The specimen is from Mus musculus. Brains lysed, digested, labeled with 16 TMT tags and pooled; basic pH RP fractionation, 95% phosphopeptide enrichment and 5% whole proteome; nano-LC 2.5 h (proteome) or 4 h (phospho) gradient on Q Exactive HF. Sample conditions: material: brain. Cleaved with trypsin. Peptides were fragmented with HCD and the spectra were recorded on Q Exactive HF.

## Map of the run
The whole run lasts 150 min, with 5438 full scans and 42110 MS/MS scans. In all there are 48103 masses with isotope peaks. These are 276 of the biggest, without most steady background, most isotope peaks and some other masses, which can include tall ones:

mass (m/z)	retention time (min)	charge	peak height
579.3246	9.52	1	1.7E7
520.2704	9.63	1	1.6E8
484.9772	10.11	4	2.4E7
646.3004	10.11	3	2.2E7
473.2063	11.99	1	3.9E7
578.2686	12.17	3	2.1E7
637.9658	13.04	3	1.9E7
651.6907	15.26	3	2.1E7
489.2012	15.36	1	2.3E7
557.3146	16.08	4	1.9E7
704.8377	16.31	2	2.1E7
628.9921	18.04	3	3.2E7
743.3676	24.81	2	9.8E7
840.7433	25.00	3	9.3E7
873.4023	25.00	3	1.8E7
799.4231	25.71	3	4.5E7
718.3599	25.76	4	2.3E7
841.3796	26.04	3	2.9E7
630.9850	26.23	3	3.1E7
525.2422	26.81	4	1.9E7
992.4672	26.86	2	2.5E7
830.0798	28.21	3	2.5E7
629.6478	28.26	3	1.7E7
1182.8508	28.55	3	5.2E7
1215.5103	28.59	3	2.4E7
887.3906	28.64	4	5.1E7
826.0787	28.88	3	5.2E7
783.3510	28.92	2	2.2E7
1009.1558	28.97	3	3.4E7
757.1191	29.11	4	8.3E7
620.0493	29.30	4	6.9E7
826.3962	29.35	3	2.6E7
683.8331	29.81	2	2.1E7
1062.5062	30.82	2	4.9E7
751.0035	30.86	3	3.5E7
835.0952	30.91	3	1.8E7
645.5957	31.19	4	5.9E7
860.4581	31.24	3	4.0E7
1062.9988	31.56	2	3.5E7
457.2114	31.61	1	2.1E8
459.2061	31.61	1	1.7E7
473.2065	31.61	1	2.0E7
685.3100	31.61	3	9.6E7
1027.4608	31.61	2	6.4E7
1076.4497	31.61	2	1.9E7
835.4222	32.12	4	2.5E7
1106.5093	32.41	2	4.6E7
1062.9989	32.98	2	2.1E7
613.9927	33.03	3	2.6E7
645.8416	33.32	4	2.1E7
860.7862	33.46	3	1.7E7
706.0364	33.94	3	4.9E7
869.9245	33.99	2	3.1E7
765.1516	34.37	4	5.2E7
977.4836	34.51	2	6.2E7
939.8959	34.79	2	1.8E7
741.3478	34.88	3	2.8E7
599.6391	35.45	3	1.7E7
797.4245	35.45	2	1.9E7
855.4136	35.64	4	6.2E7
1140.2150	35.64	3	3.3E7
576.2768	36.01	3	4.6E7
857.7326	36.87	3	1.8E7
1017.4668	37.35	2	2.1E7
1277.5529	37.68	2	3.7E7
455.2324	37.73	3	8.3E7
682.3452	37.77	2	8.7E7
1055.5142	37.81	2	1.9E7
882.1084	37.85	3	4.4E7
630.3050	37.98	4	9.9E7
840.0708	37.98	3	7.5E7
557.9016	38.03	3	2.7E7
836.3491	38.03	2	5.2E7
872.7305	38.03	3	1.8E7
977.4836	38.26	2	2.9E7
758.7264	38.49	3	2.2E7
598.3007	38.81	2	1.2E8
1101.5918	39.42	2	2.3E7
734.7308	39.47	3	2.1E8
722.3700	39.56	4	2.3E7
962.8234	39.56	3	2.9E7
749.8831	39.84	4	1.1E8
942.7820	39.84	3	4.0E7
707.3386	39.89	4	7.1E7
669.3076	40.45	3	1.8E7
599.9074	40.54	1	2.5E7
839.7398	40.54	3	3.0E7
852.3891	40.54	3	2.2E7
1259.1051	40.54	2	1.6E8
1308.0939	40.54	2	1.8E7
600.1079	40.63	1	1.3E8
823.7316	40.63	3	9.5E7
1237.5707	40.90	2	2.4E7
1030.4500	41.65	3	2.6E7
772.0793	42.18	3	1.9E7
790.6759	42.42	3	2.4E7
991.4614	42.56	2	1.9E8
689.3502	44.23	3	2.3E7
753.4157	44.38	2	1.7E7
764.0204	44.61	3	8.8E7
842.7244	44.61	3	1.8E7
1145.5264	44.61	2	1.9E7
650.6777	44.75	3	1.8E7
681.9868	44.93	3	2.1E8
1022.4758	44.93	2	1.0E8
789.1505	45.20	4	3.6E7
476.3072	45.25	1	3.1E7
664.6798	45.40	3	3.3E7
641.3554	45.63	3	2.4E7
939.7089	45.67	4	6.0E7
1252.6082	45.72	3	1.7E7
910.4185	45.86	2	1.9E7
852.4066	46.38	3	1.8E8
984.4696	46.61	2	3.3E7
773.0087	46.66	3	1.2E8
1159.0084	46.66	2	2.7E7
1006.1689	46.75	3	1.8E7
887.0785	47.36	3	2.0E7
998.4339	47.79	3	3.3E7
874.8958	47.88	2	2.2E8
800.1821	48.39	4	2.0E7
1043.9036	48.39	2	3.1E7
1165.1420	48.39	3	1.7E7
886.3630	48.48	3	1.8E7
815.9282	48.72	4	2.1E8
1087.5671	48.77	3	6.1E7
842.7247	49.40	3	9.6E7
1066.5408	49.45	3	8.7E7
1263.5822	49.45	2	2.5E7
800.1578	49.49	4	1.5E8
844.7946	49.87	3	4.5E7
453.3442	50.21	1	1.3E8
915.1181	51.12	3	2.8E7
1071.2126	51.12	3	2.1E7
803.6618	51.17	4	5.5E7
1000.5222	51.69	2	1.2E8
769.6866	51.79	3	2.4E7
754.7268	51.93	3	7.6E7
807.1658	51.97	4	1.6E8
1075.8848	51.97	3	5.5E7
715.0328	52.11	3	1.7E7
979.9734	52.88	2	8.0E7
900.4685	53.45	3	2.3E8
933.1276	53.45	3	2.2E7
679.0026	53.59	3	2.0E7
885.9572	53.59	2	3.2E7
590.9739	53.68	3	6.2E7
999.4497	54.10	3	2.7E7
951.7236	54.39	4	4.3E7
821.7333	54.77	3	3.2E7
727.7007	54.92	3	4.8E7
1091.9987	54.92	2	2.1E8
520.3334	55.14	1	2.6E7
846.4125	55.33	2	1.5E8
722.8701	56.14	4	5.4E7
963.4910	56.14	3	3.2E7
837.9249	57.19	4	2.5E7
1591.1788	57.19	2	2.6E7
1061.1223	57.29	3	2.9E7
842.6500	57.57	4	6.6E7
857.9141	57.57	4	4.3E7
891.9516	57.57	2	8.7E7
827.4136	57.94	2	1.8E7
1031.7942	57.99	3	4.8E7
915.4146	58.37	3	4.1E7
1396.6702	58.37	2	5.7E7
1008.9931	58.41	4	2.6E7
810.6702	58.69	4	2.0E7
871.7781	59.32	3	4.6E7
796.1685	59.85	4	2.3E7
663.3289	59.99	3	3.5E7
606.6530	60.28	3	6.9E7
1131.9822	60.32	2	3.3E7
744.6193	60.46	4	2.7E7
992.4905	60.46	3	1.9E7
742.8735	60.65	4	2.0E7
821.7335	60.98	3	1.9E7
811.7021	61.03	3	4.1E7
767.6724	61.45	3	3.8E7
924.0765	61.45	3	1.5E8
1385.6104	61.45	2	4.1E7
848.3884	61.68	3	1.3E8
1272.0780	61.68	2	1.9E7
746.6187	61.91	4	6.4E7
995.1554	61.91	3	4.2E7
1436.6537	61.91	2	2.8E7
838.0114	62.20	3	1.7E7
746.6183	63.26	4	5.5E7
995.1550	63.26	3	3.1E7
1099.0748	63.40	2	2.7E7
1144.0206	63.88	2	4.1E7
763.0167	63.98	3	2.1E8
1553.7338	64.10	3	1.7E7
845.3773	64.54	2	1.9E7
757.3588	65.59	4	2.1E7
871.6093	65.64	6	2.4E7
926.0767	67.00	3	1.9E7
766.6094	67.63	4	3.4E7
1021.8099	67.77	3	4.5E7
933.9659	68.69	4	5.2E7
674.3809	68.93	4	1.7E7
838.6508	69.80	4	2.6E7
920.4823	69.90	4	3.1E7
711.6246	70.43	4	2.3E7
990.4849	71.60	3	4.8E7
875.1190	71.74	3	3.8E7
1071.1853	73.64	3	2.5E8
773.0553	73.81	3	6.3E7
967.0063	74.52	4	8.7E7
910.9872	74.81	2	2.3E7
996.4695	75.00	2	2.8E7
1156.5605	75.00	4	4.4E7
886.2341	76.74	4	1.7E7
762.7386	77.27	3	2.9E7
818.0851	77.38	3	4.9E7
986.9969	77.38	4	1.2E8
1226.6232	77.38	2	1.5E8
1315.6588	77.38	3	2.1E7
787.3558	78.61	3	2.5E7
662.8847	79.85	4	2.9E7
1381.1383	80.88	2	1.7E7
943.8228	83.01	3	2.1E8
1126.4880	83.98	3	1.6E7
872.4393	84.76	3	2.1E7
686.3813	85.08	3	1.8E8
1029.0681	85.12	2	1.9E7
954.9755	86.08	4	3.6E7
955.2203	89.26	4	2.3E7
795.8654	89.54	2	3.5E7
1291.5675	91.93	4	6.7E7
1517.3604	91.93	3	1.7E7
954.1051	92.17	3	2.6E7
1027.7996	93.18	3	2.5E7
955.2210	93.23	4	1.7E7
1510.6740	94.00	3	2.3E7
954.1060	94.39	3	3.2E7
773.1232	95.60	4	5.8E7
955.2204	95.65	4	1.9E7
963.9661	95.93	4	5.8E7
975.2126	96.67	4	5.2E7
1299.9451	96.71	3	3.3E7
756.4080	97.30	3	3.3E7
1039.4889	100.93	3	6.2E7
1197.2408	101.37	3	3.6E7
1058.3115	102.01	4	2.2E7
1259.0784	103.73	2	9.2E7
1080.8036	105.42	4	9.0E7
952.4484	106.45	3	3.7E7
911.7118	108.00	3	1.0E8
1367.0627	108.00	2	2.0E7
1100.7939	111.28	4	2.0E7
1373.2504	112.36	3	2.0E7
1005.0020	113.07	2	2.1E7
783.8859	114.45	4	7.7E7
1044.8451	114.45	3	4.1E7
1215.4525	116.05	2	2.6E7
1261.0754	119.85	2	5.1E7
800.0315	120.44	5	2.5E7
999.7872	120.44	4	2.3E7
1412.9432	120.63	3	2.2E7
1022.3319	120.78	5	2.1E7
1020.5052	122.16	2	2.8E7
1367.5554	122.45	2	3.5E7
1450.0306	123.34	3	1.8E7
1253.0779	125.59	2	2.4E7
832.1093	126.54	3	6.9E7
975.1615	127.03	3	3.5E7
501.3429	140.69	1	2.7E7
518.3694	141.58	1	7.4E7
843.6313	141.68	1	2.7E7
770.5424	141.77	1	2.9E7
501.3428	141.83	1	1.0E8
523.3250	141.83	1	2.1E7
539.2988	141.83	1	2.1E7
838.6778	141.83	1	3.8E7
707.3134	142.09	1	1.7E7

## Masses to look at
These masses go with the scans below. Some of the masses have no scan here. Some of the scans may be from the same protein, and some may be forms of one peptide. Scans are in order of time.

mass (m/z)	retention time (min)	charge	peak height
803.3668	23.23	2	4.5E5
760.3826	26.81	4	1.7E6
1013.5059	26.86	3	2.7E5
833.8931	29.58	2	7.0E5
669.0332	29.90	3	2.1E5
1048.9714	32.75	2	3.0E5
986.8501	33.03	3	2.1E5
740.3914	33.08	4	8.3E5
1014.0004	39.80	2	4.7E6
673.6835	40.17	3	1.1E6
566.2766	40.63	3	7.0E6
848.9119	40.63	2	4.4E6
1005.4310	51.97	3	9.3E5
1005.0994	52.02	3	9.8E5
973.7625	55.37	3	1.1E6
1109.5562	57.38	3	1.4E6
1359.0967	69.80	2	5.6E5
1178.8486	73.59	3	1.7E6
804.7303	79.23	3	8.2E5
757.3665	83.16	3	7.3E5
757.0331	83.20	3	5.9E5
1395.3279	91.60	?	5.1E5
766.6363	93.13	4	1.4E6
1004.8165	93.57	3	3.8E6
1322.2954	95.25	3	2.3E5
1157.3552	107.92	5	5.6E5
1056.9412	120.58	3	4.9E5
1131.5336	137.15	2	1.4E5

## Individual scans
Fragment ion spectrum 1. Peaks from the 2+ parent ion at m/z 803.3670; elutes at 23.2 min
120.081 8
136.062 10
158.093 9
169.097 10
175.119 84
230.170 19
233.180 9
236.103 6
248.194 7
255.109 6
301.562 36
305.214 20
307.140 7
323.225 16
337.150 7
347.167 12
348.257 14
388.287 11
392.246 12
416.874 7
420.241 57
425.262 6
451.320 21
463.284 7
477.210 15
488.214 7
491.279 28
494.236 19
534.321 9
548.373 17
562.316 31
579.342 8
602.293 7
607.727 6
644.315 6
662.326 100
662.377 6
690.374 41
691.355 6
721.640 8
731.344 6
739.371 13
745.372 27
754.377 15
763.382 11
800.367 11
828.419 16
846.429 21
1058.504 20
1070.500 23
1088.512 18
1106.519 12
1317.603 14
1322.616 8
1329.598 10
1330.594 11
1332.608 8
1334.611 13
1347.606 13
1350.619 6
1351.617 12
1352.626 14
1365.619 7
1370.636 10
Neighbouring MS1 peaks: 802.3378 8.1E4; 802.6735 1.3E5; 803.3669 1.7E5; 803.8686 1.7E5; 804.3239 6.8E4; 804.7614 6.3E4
Ranked matches:
#1 [TMTpro]-DAAQSS[Phospho]PAFGDR (prob. 0.98)
Peak assignments: [(662.326, "y6+"), (175.119, "y1+"), (420.241, "b1+"), (690.374, "b4+"), (562.316, "b3+"), (491.279, "b2+"), (846.429, "b6-H3PO4+"), (305.214, "whole tag"), (494.236, "y4+"), (1088.512, "y11-H3PO4+"), (477.210, "y4-NH3+"), (754.377, "prec-H3PO4++"), (347.167, "y3+"), (392.246, "a1+"), (169.097, "int(PA)"), (158.093, "y1-NH3+"), (534.321, "a3+"), (120.081, "F immonium"), (488.214, "int(PAFGD)"), (463.284, "a2+"), (731.344, "y7-H3PO4+"), (644.315, "y6-H2O+"), (662.377, "a4+")]

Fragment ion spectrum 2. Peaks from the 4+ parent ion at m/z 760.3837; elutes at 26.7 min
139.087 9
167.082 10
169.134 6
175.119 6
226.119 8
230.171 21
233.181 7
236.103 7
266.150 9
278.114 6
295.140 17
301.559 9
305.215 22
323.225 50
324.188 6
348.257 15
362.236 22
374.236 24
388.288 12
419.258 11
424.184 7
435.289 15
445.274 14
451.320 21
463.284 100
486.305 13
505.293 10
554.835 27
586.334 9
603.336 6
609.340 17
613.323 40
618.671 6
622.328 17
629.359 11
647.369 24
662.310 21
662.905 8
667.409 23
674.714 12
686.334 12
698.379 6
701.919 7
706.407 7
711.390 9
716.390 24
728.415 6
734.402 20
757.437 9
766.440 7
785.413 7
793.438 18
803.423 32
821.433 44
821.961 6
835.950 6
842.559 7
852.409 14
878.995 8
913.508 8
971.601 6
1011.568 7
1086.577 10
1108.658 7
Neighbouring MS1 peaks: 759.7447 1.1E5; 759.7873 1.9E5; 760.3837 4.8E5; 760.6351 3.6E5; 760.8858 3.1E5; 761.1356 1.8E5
Ranked matches:
#1 [TMTpro]-GTPSSSPVS[Phospho]PQES[Phospho]PK[TMTpro]HESK[TMTpro] (prob. 0.95)
Peak assignments: [(463.284, "b2+"), (821.433, "b6+"), (803.423, "b6-H2O+"), (716.390, "b5-H2O+"), (647.369, "b4+"), (667.409, "y6++"), (362.236, "b1+"), (305.215, "whole tag"), (451.320, "y1+"), (734.402, "b5+"), (793.438, "a6+"), (435.289, "a2+"), (445.274, "y6+++"), (629.359, "b4-H2O+"), (1086.577, "b9-H3PO4+"), (878.995, "y10-H3PO4++"), (701.919, "y7-H3PO4++"), (766.440, "y8-H3PO4++"), (706.407, "a5+")]

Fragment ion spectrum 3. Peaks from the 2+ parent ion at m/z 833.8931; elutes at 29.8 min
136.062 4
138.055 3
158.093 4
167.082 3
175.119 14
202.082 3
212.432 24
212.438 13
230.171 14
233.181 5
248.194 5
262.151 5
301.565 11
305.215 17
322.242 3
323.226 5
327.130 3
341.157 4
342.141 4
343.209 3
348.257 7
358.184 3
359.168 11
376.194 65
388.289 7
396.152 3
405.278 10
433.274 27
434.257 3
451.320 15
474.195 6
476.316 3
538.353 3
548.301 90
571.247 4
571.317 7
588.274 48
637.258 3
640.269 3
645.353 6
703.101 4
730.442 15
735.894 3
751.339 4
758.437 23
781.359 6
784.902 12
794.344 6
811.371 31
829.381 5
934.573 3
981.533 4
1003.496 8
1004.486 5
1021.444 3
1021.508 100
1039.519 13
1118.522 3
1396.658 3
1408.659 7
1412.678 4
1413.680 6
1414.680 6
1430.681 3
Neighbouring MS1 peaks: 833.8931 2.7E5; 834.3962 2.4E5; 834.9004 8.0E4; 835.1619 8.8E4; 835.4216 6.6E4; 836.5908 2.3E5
Ranked matches:
#1 [TMTpro]-QDPIPGS[Phospho]PDNSR (prob. 0.99)
Peak assignments: [(1021.508, "y10-H3PO4+"), (548.301, "b2+"), (376.194, "y3+"), (588.274, "y5+"), (811.371, "y8-H3PO4+"), (433.274, "b1+"), (758.437, "b4+"), (305.215, "whole tag"), (730.442, "a4+"), (175.119, "y1+"), (784.902, "prec-H3PO4++"), (359.168, "y3-NH3+"), (405.278, "a1+"), (474.195, "y4-NH3+"), (645.353, "b3+"), (262.151, "y2+"), (981.533, "b7-H3PO4+"), (571.247, "y5-NH3+"), (158.093, "y1-NH3+"), (202.082, "int(NS)"), (327.130, "int(PDN)"), (358.184, "y3-H2O+")]

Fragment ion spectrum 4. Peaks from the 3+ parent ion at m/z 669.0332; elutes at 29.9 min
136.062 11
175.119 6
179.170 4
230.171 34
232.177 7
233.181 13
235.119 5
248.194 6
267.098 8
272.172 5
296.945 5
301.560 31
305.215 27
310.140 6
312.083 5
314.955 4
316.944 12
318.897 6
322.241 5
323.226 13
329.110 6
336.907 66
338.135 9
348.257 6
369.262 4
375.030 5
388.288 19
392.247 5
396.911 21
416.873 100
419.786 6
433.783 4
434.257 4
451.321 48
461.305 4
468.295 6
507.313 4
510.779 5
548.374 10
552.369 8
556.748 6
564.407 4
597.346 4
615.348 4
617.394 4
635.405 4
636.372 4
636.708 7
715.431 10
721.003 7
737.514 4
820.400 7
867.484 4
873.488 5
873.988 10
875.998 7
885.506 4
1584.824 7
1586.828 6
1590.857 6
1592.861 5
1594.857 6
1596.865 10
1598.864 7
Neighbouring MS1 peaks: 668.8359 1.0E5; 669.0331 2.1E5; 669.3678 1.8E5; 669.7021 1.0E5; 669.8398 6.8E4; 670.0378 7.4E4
Ranked matches:
#1 [TMTpro]-K[TMTpro]ES[Phospho]QEYTK[TMTpro] (prob. 0.90)
Peak assignments: [(451.321, "y1+"), (305.215, "whole tag"), (715.431, "y3+"), (552.369, "y2+"), (636.708, "prec-H3PO4+++ iso1"), (468.295, "b3-H3PO4++"), (636.372, "prec-H3PO4+++"), (737.514, "b1+"), (433.783, "b2++"), (369.262, "b1++")]

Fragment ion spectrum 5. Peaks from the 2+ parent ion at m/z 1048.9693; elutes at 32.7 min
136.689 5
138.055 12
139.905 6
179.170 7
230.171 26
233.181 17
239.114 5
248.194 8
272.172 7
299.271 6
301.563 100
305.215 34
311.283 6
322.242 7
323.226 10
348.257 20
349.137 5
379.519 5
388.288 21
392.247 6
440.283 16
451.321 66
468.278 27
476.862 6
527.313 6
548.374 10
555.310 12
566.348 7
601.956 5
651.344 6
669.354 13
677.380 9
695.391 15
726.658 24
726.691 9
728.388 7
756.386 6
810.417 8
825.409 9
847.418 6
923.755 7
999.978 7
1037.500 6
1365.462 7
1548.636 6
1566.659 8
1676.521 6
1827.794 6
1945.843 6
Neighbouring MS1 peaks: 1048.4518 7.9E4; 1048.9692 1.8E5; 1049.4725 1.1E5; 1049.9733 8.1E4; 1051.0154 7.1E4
Ranked matches:
#1 [TMTpro]-YSNSS[Phospho]GGSYDEDK[TMTpro] (prob. 0.60)
#2 [TMTpro]-YSNSSGGS[Phospho]YDEDK[TMTpro] (prob. 0.30)
Too few site-determining ions to place the modification firmly.
Peak assignments (top candidate): [(451.321, "y1+"), (305.215, "whole tag"), (468.278, "b1+"), (440.283, "a1+"), (695.391, "y3+"), (669.354, "b3+"), (555.310, "b2+"), (677.380, "y3-H2O+"), (825.409, "b5-H3PO4+"), (810.417, "y4+"), (728.388, "a4+"), (566.348, "y2+"), (999.978, "prec-H3PO4++"), (651.344, "b3-H2O+"), (1548.636, "b12-H3PO4+"), (756.386, "b4+"), (527.313, "a2+")]

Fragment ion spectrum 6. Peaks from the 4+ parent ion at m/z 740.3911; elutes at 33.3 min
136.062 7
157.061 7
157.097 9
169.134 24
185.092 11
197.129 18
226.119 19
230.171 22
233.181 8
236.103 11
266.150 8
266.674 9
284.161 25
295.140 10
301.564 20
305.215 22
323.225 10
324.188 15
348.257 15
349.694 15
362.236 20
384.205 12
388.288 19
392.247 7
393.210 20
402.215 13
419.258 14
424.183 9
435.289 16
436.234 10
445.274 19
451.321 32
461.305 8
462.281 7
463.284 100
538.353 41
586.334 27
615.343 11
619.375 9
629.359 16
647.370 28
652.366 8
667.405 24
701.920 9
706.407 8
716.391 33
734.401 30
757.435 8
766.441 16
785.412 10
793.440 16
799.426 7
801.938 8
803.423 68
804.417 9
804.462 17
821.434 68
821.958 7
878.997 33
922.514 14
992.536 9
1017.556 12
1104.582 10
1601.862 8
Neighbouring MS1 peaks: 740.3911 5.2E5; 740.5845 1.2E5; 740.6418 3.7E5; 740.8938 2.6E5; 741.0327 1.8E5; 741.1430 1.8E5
Relative to scan 2, the neutral mass is about 79.97 Da lighter. Recurring here: scan 2's b1+, b2+, b4+, b5+, b6+, y1+ and y6+++.
Ranked matches:
#1 [TMTpro]-GTPSSSPVSPQES[Phospho]PK[TMTpro]HESK[TMTpro] (prob. 0.99)
Peak assignments: [(463.284, "b2+"), (803.423, "b6-H2O+"), (821.434, "b6+"), (538.353, "y2+"), (716.391, "b5-H2O+"), (878.997, "y10-H3PO4++"), (451.321, "y1+"), (734.401, "b5+"), (647.370, "b4+"), (284.161, "int(SPV)"), (169.134, "int(PV-CO)"), (305.215, "whole tag"), (362.236, "b1+"), (226.119, "int(PQ)"), (445.274, "y6+++"), (197.129, "int(PV)"), (804.462, "y4+"), (793.440, "a6+"), (435.289, "a2+"), (629.359, "b4-H2O+"), (766.441, "y8-H3PO4++"), (922.514, "y11-H3PO4++"), (1017.556, "b8+"), (185.092, "int(PS)"), (1104.582, "b9+"), (701.920, "y7-H3PO4++"), (157.097, "int(PS-CO)"), (619.375, "a4+"), (266.150, "int(SPV-H2O)"), (706.407, "a5+")]

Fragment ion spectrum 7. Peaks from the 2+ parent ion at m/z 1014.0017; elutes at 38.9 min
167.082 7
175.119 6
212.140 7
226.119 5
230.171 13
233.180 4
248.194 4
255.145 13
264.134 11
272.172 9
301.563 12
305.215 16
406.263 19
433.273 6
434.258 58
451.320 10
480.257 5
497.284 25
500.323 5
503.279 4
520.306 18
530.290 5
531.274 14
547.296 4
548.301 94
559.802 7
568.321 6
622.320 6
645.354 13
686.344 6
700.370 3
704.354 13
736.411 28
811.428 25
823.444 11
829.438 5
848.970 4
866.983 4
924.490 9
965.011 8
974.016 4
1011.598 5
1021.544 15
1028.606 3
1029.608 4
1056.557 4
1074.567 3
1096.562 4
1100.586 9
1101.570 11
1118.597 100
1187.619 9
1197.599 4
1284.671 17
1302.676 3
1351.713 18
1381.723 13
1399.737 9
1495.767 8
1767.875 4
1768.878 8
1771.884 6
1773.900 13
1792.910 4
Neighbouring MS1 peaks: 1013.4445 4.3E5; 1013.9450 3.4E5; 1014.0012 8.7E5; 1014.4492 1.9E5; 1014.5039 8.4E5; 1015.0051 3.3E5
Ranked matches:
#1 [TMTpro]-ENPPS[Phospho]PPTSPAAPQPR (prob. 0.99)
Peak assignments: [(1118.597, "y11+"), (548.301, "b2+"), (434.258, "b1+"), (736.411, "y7+"), (497.284, "y4+"), (811.428, "b5-H3PO4+"), (406.263, "a1+"), (520.306, "a2+"), (1284.671, "y13-H3PO4+"), (305.215, "whole tag"), (1021.544, "y10+"), (531.274, "b2-NH3+"), (255.145, "y2-NH3+"), (645.354, "b3+"), (1381.723, "y14-H3PO4+"), (1101.570, "y11-NH3+"), (823.444, "y8+"), (1187.619, "y12-H3PO4+"), (1100.586, "y11-H2O+"), (272.172, "y2+"), (924.490, "y9+"), (965.011, "prec-H3PO4++"), (1495.767, "y15-H3PO4+"), (559.802, "y11++"), (568.321, "y5+"), (175.119, "y1+"), (480.257, "y4-NH3+"), (530.290, "b2-H2O+"), (226.119, "int(PQ)")]

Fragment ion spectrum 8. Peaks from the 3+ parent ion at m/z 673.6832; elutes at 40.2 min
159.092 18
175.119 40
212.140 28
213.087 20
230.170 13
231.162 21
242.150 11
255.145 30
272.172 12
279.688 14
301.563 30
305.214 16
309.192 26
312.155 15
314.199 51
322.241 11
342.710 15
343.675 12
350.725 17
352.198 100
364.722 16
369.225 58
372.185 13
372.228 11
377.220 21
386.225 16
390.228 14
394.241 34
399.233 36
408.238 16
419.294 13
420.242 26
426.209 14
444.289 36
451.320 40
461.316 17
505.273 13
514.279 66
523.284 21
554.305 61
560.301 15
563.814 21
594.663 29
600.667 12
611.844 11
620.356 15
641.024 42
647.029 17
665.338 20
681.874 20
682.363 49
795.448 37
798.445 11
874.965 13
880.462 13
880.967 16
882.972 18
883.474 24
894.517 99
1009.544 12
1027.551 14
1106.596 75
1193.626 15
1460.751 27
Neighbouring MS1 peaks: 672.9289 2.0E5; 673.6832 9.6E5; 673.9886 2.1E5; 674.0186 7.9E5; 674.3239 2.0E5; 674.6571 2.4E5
Ranked matches:
#1 [TMTpro]-RPS[Phospho]TSPDVLQGQPPR (prob. 0.95)
Peak assignments: [(352.198, "y3-NH3+"), (894.517, "y8+"), (1106.596, "y10+"), (514.279, "b7-H3PO4++"), (554.305, "y5+"), (369.225, "y3+"), (314.199, "b3-H3PO4++"), (682.363, "y6+"), (641.024, "prec-H3PO4+++"), (175.119, "y1+"), (795.448, "y7+"), (255.145, "y2-NH3+"), (1460.751, "y14-H3PO4+"), (563.814, "b8-H3PO4++"), (231.162, "b1++"), (213.087, "int(PD)"), (665.338, "y6-NH3+"), (461.316, "b1+"), (408.238, "b5-H3PO4++"), (364.722, "b4-H3PO4++"), (305.214, "whole tag"), (1193.626, "y11+"), (312.155, "int(PDV)"), (620.356, "b9-H3PO4++"), (279.688, "b2++"), (1027.551, "b7-H3PO4+"), (505.273, "y9++"), (272.172, "y2+"), (1009.544, "y9+"), (242.150, "int(LQ)")]

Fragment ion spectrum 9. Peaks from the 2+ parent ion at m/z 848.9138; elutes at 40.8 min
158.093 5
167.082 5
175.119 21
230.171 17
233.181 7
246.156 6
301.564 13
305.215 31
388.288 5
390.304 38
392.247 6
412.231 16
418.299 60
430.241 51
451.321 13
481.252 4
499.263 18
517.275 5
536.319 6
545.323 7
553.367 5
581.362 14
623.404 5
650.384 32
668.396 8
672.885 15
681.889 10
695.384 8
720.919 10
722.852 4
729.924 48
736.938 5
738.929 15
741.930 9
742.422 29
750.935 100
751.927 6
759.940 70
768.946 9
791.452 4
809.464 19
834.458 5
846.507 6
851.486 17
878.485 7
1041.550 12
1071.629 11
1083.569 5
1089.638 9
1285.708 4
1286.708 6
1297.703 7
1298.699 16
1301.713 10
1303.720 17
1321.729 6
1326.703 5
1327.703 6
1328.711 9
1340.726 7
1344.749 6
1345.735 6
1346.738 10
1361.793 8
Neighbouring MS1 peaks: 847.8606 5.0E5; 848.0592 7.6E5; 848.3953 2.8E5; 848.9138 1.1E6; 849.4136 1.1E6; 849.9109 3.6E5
Ranked matches:
#1 [TMTpro]-IYS[Phospho]PVRS[Phospho]PSAR (prob. 0.98)
Peak assignments: [(418.299, "b1+"), (430.241, "y4+"), (390.304, "a1+"), (650.384, "b3-H3PO4+"), (305.215, "whole tag"), (175.119, "y1+"), (499.263, "y5-H3PO4+"), (851.486, "y8-H3PO4+"), (412.231, "y4-H2O+"), (581.362, "b2+"), (246.156, "y2+"), (846.507, "b5-H3PO4+"), (158.093, "y1-NH3+"), (553.367, "a2+")]

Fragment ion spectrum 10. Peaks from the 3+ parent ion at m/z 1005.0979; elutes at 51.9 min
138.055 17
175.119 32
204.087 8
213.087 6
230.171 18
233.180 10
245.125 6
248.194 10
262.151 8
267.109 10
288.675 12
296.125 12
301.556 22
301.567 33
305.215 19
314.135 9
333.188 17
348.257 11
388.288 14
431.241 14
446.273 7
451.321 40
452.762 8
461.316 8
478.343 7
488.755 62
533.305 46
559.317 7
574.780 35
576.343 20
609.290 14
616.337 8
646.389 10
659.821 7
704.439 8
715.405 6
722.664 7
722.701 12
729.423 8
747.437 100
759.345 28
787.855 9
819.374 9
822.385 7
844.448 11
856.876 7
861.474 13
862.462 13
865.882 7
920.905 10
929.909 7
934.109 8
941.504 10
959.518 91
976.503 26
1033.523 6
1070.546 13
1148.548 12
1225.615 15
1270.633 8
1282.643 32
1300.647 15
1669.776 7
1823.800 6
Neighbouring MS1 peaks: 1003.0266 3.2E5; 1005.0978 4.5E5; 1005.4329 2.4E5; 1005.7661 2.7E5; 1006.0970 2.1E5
Ranked matches:
#1 [TMTpro]-RDGVEDGDS[Phospho]QGDGSS[Phospho]QPDTISIASR (prob. 0.70)
#2 [TMTpro]-RDGVEDGDS[Phospho]QGDGS[Phospho]SQPDTISIASR (prob. 0.30)
Too few site-determining ions to place the modification firmly.
Peak assignments (top candidate): [(747.437, "y7+"), (959.518, "y9+"), (488.755, "b6++"), (533.305, "y5+"), (574.780, "b8++"), (175.119, "y1+"), (759.345, "b12-H3PO4++"), (976.503, "b6+"), (576.343, "b2+"), (305.215, "whole tag"), (333.188, "y3+"), (1300.647, "y13-H3PO4+"), (609.290, "b9-H3PO4++"), (431.241, "b5++"), (861.474, "b5+"), (862.462, "y8+"), (1070.546, "y10-NH3+"), (288.675, "b2++"), (296.125, "int(PDT-H2O)"), (1148.548, "b8+"), (844.448, "b5-NH3+"), (646.389, "y6+"), (941.504, "y9-H2O+"), (787.855, "b13-H3PO4++"), (314.135, "int(PDT)"), (729.423, "y7-H2O+"), (616.337, "b3-NH3+"), (461.316, "b1+"), (262.151, "y2+"), (559.317, "b2-NH3+"), (446.273, "y4+"), (245.125, "y2-NH3+"), (213.087, "int(PD)"), (1033.523, "b7+"), (715.405, "b4-NH3+")]

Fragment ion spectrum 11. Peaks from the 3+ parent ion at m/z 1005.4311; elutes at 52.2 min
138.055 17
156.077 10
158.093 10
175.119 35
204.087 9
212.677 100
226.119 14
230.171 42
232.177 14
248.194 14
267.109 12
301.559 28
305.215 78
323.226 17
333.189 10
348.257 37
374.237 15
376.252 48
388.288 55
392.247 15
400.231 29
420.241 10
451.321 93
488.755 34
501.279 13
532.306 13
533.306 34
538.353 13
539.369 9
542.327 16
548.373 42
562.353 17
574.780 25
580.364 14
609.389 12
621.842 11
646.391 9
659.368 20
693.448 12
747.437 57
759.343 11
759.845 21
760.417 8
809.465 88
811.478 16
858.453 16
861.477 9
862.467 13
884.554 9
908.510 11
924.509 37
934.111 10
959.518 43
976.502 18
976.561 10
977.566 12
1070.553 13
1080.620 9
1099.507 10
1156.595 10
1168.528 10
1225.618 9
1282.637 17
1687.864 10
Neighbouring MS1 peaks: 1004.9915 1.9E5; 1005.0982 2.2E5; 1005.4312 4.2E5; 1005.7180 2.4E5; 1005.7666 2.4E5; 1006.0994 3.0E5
Ranked matches:
#1 [TMTpro]-RDGVEDGDS[Phospho]QGDGSS[Phospho]QPDTISIASR via the M+1 peak (prob. 0.70)
#2 [TMTpro]-RDGVEDGDS[Phospho]QGDGS[Phospho]SQPDTISIASR via the M+1 peak (prob. 0.15)
#3 [TMTpro]-RDGVEDGDSQGDGS[Phospho]S[Phospho]QPDTISIASR via the M+1 peak (prob. 0.10)
Too few site-determining ions to place the modification firmly.
Peak assignments (top candidate): [(305.215, "whole tag"), (747.437, "y7+"), (959.518, "y9+"), (175.119, "y1+"), (488.755, "b6++"), (533.306, "y5+"), (574.780, "b8++"), (759.845, "b12-H3PO4++ iso1"), (976.502, "b6+"), (862.467, "y8+"), (1070.553, "y10-NH3+"), (759.343, "b12-H3PO4++"), (158.093, "y1-NH3+"), (333.189, "y3+"), (1156.595, "y11-H3PO4+"), (646.391, "y6+"), (861.477, "b5+")]

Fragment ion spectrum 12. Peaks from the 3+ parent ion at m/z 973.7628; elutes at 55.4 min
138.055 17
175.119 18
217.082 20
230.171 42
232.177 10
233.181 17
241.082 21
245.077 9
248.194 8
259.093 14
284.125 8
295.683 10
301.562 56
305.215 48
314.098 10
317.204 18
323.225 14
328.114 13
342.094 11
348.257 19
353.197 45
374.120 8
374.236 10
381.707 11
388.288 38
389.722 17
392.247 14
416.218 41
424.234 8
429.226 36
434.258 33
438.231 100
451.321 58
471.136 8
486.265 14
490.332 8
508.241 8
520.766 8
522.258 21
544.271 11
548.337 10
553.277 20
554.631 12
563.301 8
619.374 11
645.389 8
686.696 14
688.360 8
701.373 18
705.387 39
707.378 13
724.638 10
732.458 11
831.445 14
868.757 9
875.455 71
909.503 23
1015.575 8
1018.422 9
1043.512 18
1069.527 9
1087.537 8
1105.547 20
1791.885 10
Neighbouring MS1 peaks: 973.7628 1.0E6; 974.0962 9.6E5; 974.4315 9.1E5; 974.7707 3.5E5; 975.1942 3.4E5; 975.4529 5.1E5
Ranked matches:
#1 [TMTpro]-ERDTS[Phospho]PDK[TMTpro]GELVS[Phospho]DEEEDT (prob. 0.85)
#2 anything else (prob. 0.15)
Peak assignments: [(438.231, "b5-H3PO4++"), (875.455, "b5-H3PO4+"), (305.215, "whole tag"), (353.197, "b3++"), (705.387, "b3+"), (434.258, "b1+"), (217.082, "y2-H2O+"), (619.374, "int(K[TMTpro]GE)"), (544.271, "b7-H3PO4++"), (732.458, "int(K[TMTpro]GEL)"), (295.683, "b2++"), (1018.422, "y9-H3PO4+"), (1087.537, "b7-H3PO4+"), (645.389, "int(PDK[TMTpro])"), (688.360, "b3-NH3+"), (374.120, "int(DEE)")]

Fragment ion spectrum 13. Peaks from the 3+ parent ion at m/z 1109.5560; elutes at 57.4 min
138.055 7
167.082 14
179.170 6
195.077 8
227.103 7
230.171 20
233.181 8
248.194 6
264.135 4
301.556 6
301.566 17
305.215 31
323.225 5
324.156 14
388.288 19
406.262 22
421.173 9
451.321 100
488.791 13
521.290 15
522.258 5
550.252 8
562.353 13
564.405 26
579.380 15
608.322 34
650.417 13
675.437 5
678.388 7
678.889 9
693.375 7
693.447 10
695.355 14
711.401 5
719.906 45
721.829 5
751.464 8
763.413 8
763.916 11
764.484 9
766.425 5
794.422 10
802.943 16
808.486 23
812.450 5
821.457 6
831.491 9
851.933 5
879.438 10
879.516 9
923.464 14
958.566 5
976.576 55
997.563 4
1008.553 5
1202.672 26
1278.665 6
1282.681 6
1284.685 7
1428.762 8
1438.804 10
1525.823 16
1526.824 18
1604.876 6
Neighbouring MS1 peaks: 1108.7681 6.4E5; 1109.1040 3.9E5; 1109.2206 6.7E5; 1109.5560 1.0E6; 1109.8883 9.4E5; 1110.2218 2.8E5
Ranked matches: unassigned

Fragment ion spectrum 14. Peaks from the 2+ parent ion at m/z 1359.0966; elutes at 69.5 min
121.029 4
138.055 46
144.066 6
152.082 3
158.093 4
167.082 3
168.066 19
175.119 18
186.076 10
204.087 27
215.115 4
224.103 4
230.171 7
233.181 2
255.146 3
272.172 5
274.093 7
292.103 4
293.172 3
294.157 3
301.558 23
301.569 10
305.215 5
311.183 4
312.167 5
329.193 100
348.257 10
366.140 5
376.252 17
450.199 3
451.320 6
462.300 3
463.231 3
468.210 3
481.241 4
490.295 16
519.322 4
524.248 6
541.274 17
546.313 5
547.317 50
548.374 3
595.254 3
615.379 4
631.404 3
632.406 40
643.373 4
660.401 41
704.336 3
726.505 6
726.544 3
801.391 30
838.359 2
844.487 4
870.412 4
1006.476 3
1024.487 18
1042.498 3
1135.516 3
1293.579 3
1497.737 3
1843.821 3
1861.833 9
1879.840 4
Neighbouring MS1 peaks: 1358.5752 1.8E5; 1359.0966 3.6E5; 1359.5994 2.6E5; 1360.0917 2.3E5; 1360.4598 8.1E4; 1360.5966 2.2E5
Ranked matches:
#1 [TMTpro]-ANGLPSGPET[Phospho]ASEPGS[Phospho]PYPDGPR (prob. 0.45)
#2 [TMTpro]-ANGLPSGPETAS[Phospho]EPGS[Phospho]PYPDGPR (prob. 0.45)
#3 [TMTpro]-ANGLPS[Phospho]GPETASEPGS[Phospho]PYPDGPR (prob. 0.10)
Too few site-determining ions to place the modification firmly.
Peak assignments (top candidate): [(329.193, "y3+"), (547.317, "b3+"), (660.401, "b4+"), (632.406, "a4+"), (801.391, "y7+"), (1024.487, "y10-H3PO4+"), (175.119, "y1+"), (541.274, "y5+"), (376.252, "b1+"), (490.295, "b2+"), (348.257, "a1+"), (524.248, "y5-NH3+"), (312.167, "y3-NH3+"), (305.215, "whole tag"), (272.172, "y2+"), (519.322, "a3+"), (311.183, "y3-H2O+"), (870.412, "y8-H3PO4+"), (158.093, "y1-NH3+"), (643.373, "b4-NH3+"), (844.487, "b6+"), (462.300, "a2+"), (704.336, "y6+"), (255.146, "y2-NH3+"), (468.210, "int(PSGPE)")]

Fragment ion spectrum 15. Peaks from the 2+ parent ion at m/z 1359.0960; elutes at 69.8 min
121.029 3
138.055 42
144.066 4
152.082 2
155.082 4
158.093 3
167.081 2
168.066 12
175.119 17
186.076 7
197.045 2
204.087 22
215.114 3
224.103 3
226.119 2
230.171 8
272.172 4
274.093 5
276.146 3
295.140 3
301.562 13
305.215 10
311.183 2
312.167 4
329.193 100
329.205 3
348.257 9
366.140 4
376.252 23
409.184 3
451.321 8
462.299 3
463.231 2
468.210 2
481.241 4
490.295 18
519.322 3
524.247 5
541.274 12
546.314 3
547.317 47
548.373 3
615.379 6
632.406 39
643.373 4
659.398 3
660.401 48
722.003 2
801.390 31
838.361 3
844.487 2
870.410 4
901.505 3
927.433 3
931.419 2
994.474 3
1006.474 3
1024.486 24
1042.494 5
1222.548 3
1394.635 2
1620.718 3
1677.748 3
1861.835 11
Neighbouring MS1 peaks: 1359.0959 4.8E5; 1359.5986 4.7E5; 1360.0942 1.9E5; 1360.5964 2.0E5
Ranked matches:
#1 [TMTpro]-ANGLPSGPET[Phospho]ASEPGS[Phospho]PYPDGPR (prob. 0.50)
#2 [TMTpro]-ANGLPSGPETAS[Phospho]EPGS[Phospho]PYPDGPR (prob. 0.45)
Too few site-determining ions to place the modification firmly.
Peak assignments (top candidate): [(329.193, "y3+"), (660.401, "b4+"), (547.317, "b3+"), (632.406, "a4+"), (801.390, "y7+"), (1024.486, "y10-H3PO4+"), (376.252, "b1+"), (490.295, "b2+"), (175.119, "y1+"), (541.274, "y5+"), (305.215, "whole tag"), (348.257, "a1+"), (524.247, "y5-NH3+"), (155.082, "int(GP)"), (643.373, "b4-NH3+"), (272.172, "y2+"), (312.167, "y3-NH3+"), (870.410, "y8-H3PO4+"), (519.322, "a3+"), (901.505, "b7+"), (927.433, "y9-H3PO4+"), (158.093, "y1-NH3+"), (462.299, "a2+"), (844.487, "b6+"), (311.183, "y3-H2O+"), (468.210, "int(PSGPE)")]

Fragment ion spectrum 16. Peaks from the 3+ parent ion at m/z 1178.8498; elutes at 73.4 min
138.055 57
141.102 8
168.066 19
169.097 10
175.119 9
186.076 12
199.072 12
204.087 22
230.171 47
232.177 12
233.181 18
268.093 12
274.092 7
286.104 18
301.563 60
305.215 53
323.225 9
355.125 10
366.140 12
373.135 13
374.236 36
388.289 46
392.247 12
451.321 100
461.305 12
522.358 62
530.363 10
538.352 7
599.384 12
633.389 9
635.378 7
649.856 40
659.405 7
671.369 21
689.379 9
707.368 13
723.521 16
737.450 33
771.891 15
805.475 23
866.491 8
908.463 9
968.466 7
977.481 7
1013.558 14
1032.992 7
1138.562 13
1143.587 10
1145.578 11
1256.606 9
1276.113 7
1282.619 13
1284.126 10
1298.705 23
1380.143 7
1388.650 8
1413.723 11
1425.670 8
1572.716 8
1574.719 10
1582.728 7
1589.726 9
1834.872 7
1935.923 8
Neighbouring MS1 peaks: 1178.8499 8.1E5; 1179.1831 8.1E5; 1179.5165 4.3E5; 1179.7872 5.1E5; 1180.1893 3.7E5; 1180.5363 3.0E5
Ranked matches:
#1 [Acetyl]-SS[Phospho]SSSSS[Phospho]PK[TMTpro]EETYEEDREFESQAK[TMTpro] (prob. 0.25)
#2 [Acetyl]-SSS[Phospho]SSSS[Phospho]PK[TMTpro]EETYEEDREFESQAK[TMTpro] (prob. 0.15)
#3 [Acetyl]-S[Phospho]SSSSSS[Phospho]PK[TMTpro]EETYEEDREFESQAK[TMTpro] (prob. 0.15)
#4 [Acetyl]-SSSSSS[Phospho]S[Phospho]PK[TMTpro]EETYEEDREFESQAK[TMTpro] (prob. 0.10)
#5 anything else (prob. 0.35)
Too few site-determining ions to place the modification firmly.
Peak assignments (top candidate): [(451.321, "y1+"), (522.358, "y2+"), (305.215, "whole tag"), (649.856, "y8++"), (737.450, "y4+"), (1298.705, "y8+"), (286.104, "b3-H3PO4+"), (771.891, "y10++"), (1013.558, "y6+"), (373.135, "b4-H3PO4+"), (707.368, "y9++"), (199.072, "b2-H3PO4+"), (1413.723, "y9+"), (633.389, "y3-NH3+"), (866.491, "y5+"), (1935.923, "y13+"), (1032.992, "y14++"), (659.405, "int(PK[TMTpro]E)"), (968.466, "y13++"), (1834.872, "y12+")]

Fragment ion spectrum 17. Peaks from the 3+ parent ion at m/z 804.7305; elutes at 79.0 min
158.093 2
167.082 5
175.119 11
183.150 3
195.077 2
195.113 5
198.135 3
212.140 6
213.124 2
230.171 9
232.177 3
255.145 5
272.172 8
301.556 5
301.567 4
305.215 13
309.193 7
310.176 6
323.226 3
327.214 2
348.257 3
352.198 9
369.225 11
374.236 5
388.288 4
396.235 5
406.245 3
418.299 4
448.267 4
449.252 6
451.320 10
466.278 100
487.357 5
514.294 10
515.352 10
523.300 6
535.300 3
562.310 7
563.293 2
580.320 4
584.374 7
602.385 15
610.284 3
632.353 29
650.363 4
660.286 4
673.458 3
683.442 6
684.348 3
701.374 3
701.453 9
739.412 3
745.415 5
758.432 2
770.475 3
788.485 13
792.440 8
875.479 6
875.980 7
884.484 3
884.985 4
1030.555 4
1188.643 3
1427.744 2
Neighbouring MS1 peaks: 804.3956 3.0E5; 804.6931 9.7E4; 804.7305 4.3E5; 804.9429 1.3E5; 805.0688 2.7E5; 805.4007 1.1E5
Ranked matches: unknown

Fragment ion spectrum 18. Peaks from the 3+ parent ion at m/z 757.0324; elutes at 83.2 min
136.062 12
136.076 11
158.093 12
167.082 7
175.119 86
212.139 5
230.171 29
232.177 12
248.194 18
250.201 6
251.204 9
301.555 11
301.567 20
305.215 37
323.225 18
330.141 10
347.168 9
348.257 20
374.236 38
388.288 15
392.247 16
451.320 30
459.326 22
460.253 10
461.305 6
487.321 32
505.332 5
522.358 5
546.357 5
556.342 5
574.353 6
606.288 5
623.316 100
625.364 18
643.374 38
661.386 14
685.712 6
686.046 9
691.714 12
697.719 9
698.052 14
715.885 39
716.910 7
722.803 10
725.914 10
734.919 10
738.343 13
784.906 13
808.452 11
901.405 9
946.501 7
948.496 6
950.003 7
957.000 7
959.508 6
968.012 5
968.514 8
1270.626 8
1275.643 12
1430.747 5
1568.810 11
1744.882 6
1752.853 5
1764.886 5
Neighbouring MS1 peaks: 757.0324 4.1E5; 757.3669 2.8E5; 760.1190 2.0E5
Ranked matches:
#1 [TMTpro]-SIS[Phospho]S[Phospho]PK[TMTpro]YDYLGDR (prob. 0.95)
Peak assignments: [(623.316, "y5+"), (175.119, "y1+"), (715.885, "y9++"), (305.215, "whole tag"), (487.321, "b2-H2O+"), (392.247, "b1+"), (738.343, "y6+"), (158.093, "y1-NH3+"), (808.452, "int(PK[TMTpro]YD)"), (136.076, "Y immonium"), (460.253, "y4+"), (330.141, "y3-NH3+"), (901.405, "y7+"), (347.168, "y3+"), (574.353, "b3-H3PO4+"), (606.288, "y5-NH3+"), (505.332, "b2+")]

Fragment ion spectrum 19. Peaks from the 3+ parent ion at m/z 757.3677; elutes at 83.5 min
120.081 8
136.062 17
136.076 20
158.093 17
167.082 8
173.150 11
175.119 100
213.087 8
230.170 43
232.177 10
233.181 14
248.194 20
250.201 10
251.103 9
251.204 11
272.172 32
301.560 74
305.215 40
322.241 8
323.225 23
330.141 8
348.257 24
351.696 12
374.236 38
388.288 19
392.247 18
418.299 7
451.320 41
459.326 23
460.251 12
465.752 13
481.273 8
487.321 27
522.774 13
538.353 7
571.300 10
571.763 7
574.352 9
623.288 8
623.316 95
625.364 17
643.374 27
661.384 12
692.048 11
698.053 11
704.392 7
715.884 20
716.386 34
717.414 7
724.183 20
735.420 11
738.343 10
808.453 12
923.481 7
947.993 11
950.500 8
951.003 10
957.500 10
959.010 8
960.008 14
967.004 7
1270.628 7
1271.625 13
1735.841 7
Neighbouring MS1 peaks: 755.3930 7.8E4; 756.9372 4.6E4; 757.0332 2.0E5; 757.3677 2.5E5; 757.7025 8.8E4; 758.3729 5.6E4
Ranked matches:
#1 [TMTpro]-SIS[Phospho]S[Phospho]PK[TMTpro]YDYLGDR via the M+1 peak (prob. 0.60)
#2 [TMTpro]-S[Phospho]ISS[Phospho]PK[TMTpro]YDYLGDR via the M+1 peak (prob. 0.15)
#3 [TMTpro]-SIS[Phospho]SPK[TMTpro]Y[Phospho]DYLGDR via the M+1 peak (prob. 0.10)
#4 [TMTpro]-SISS[Phospho]PK[TMTpro]Y[Phospho]DYLGDR via the M+1 peak (prob. 0.05)
Too few site-determining ions to place the modification firmly.
Peak assignments (top candidate): [(175.119, "y1+"), (623.316, "y5+"), (305.215, "whole tag"), (716.386, "y9++ iso1"), (487.321, "b2-H2O+"), (136.076, "Y immonium"), (715.884, "y9++"), (392.247, "b1+"), (158.093, "y1-NH3+"), (808.453, "int(PK[TMTpro]YD)"), (460.251, "y4+"), (738.343, "y6+"), (574.352, "b3-H3PO4+"), (330.141, "y3-NH3+")]

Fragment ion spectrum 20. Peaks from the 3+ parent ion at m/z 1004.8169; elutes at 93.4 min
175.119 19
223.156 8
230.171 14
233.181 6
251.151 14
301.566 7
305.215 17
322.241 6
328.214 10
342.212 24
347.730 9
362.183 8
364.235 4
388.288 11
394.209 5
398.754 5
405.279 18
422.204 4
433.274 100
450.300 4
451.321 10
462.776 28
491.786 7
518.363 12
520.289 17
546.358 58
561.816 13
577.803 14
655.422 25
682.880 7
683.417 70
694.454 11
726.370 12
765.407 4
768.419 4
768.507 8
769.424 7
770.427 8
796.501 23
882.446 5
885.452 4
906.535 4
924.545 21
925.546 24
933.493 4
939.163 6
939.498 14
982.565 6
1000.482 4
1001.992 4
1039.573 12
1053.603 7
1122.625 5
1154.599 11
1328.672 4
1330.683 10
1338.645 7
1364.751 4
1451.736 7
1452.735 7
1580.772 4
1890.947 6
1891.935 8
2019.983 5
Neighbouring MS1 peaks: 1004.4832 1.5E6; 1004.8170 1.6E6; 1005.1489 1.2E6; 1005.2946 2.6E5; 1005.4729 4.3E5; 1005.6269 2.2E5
Ranked matches: unknown

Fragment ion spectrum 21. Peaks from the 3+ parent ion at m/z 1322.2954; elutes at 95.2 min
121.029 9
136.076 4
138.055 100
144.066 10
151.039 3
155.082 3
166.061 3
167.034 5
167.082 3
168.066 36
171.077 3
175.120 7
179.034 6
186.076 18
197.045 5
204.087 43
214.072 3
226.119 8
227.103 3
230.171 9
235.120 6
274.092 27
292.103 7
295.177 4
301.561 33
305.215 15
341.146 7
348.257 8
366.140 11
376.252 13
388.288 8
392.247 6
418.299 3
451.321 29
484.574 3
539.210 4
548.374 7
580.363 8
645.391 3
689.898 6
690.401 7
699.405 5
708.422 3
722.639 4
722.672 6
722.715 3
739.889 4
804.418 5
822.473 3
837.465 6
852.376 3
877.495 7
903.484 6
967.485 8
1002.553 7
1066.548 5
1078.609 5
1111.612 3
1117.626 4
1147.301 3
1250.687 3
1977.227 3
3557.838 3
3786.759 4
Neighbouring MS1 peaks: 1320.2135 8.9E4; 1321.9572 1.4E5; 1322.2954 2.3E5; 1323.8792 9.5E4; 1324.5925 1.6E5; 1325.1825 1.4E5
Ranked matches:
#1 [TMTpro]-SSM[Oxidation]QNVVPIGEGDSVDVPQDSES[Phospho]QLQEQEK[TMTpro] via the M+1 peak (prob. 0.35)
#2 [TMTpro]-SSM[Oxidation]QNVVPIGEGDSVDVPQDS[Phospho]ESQLQEQEK[TMTpro] via the M+1 peak (prob. 0.30)
#3 [TMTpro]-SSM[Oxidation]QNVVPIGEGDS[Phospho]VDVPQDSESQLQEQEK[TMTpro] via the M+1 peak (prob. 0.25)
Too few site-determining ions to place the modification firmly.
Peak assignments (top candidate): [(451.321, "y1+"), (305.215, "whole tag"), (580.363, "y2+"), (967.485, "b6+"), (1002.553, "b7-CH4SO+"), (837.465, "y4+"), (903.484, "b6-CH4SO+"), (392.247, "b1+"), (1066.548, "b7+"), (804.418, "b5-CH4SO+"), (1078.609, "y6+"), (708.422, "y3+")]

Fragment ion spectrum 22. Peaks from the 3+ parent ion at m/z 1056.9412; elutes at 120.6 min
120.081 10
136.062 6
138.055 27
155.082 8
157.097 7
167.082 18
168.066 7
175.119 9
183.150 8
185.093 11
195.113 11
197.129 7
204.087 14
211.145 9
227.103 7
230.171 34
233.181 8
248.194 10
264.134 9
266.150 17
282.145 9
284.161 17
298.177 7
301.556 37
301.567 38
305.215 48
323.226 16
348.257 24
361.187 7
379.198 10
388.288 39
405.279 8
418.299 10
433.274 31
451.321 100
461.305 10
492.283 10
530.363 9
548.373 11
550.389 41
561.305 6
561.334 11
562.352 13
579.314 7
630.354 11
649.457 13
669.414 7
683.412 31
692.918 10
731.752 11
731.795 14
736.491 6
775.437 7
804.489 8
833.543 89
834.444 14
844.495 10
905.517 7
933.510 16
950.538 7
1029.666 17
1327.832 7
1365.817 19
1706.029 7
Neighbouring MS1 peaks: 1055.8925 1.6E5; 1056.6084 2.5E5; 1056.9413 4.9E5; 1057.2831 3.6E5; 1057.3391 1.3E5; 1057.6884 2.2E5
Ranked matches:
#1 [TMTpro]-QQS[Phospho]FGVK[TMTpro]PPPSPLSPVPSVVK[TMTpro] via the M+1 peak (prob. 0.99)
Peak assignments: [(451.321, "y1+"), (833.543, "y5+"), (305.215, "whole tag"), (550.389, "y2+"), (433.274, "b1+"), (683.412, "b7-H3PO4++"), (1365.817, "b7-H3PO4+"), (167.082, "int(PS-H2O)"), (266.150, "int(SPV-H2O)"), (1029.666, "y7+"), (284.161, "int(SPV)"), (933.510, "b6-H3PO4+"), (834.444, "b5-H3PO4+"), (649.457, "y3+"), (185.093, "int(PS)"), (195.113, "int(PP)"), (561.334, "b2+"), (630.354, "b3-H3PO4+"), (120.081, "F immonium"), (379.198, "int(PPPS)"), (492.283, "int(PPSPL)"), (282.145, "int(PPS)"), (530.363, "int(K[TMTpro]P)"), (211.145, "int(PL)"), (264.134, "int(PPS-H2O)"), (804.489, "y13++"), (183.150, "int(PL-CO)"), (405.279, "a1+"), (197.129, "int(PV)"), (298.177, "int(SPL)"), (157.097, "int(GV)"), (579.314, "int(PPSPLS)"), (736.491, "y4+")]

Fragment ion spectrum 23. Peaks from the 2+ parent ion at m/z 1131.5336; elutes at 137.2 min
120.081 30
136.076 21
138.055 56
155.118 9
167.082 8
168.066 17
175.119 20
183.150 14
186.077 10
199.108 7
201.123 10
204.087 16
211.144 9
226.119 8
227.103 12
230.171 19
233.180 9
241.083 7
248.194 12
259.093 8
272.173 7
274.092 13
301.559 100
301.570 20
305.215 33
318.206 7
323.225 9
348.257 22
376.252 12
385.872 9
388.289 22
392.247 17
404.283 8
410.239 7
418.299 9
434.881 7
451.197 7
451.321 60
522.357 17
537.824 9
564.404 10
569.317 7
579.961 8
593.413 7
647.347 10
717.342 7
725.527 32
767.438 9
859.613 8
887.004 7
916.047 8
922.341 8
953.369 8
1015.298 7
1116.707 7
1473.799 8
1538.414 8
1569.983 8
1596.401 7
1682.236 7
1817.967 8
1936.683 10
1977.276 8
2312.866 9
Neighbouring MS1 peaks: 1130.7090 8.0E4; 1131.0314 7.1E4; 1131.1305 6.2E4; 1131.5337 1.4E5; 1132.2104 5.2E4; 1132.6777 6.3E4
Ranked matches: none found

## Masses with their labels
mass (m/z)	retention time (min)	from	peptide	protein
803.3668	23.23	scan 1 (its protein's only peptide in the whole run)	[TMTpro]-DAAQSS[Phospho]PAFGDR	Alad (rests on one peptide)
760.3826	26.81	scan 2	[TMTpro]-GTPSSSPVS[Phospho]PQES[Phospho]PK[TMTpro]HESK[TMTpro]	Sorbs1
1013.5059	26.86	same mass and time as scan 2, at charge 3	[TMTpro]-GTPSSSPVS[Phospho]PQES[Phospho]PK[TMTpro]HESK[TMTpro]	Sorbs1
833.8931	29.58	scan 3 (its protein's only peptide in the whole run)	[TMTpro]-QDPIPGS[Phospho]PDNSR	Dlc1 (rests on one peptide)
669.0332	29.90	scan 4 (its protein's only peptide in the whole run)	[TMTpro]-K[TMTpro]ES[Phospho]QEYTK[TMTpro]	Phax (rests on one peptide)
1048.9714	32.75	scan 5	[TMTpro]-YSNSS[Phospho]GGSYDEDK[TMTpro] (site uncertain)	Fry
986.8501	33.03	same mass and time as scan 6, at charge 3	[TMTpro]-GTPSSSPVSPQES[Phospho]PK[TMTpro]HESK[TMTpro]	Sorbs1
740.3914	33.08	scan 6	[TMTpro]-GTPSSSPVSPQES[Phospho]PK[TMTpro]HESK[TMTpro]	Sorbs1
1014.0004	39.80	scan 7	[TMTpro]-ENPPS[Phospho]PPTSPAAPQPR	Sfr1
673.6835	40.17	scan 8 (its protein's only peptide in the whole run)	[TMTpro]-RPS[Phospho]TSPDVLQGQPPR	Ube2j1 (rests on one peptide)
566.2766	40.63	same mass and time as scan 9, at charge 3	[TMTpro]-IYS[Phospho]PVRS[Phospho]PSAR	Plekha6
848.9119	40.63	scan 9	[TMTpro]-IYS[Phospho]PVRS[Phospho]PSAR	Plekha6
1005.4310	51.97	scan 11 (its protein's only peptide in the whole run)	[TMTpro]-RDGVEDGDS[Phospho]QGDGSS[Phospho]QPDTISIASR via the M+1 peak (site uncertain)	Kalrn (rests on one peptide)
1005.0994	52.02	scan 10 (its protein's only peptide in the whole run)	[TMTpro]-RDGVEDGDS[Phospho]QGDGSS[Phospho]QPDTISIASR (site uncertain)	Kalrn (rests on one peptide)
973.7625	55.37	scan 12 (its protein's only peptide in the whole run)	[TMTpro]-ERDTS[Phospho]PDK[TMTpro]GELVS[Phospho]DEEEDT	Tbc1d2b (rests on one peptide)
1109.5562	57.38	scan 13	unassigned	-
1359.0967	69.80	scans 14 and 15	[TMTpro]-ANGLPSGPET[Phospho]ASEPGS[Phospho]PYPDGPR (site uncertain)	Plekha6
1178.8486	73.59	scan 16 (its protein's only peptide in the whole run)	[Acetyl]-SS[Phospho]SSSSS[Phospho]PK[TMTpro]EETYEEDREFESQAK[TMTpro] (only a guess)	Hnrnpll, if the peptide is right (rests on one peptide)
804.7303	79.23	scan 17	unassigned	-
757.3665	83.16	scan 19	[TMTpro]-SIS[Phospho]S[Phospho]PK[TMTpro]YDYLGDR via the M+1 peak (site uncertain)	Plekha6
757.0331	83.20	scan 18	[TMTpro]-SIS[Phospho]S[Phospho]PK[TMTpro]YDYLGDR	Plekha6
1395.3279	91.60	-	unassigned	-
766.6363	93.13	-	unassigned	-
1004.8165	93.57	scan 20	unassigned	-
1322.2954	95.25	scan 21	[TMTpro]-SSM[Oxidation]QNVVPIGEGDSVDVPQDSES[Phospho]QLQEQEK[TMTpro] via the M+1 peak (site uncertain)	Plekha6
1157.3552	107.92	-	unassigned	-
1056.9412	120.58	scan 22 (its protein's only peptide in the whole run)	[TMTpro]-QQS[Phospho]FGVK[TMTpro]PPPSPLSPVPSVVK[TMTpro] via the M+1 peak	Raph1 (rests on one peptide)
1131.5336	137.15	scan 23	unassigned	-

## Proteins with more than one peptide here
- Scans 9, 14, 15, 18, 19 and 21: 4 peptides of Pleckstrin homology domain-containing family A member 6 (Plekha6, Q7TQG1). These scans cover residues 236-258, 470-480, 503-515 and 1086-1115 of its 1173 residues.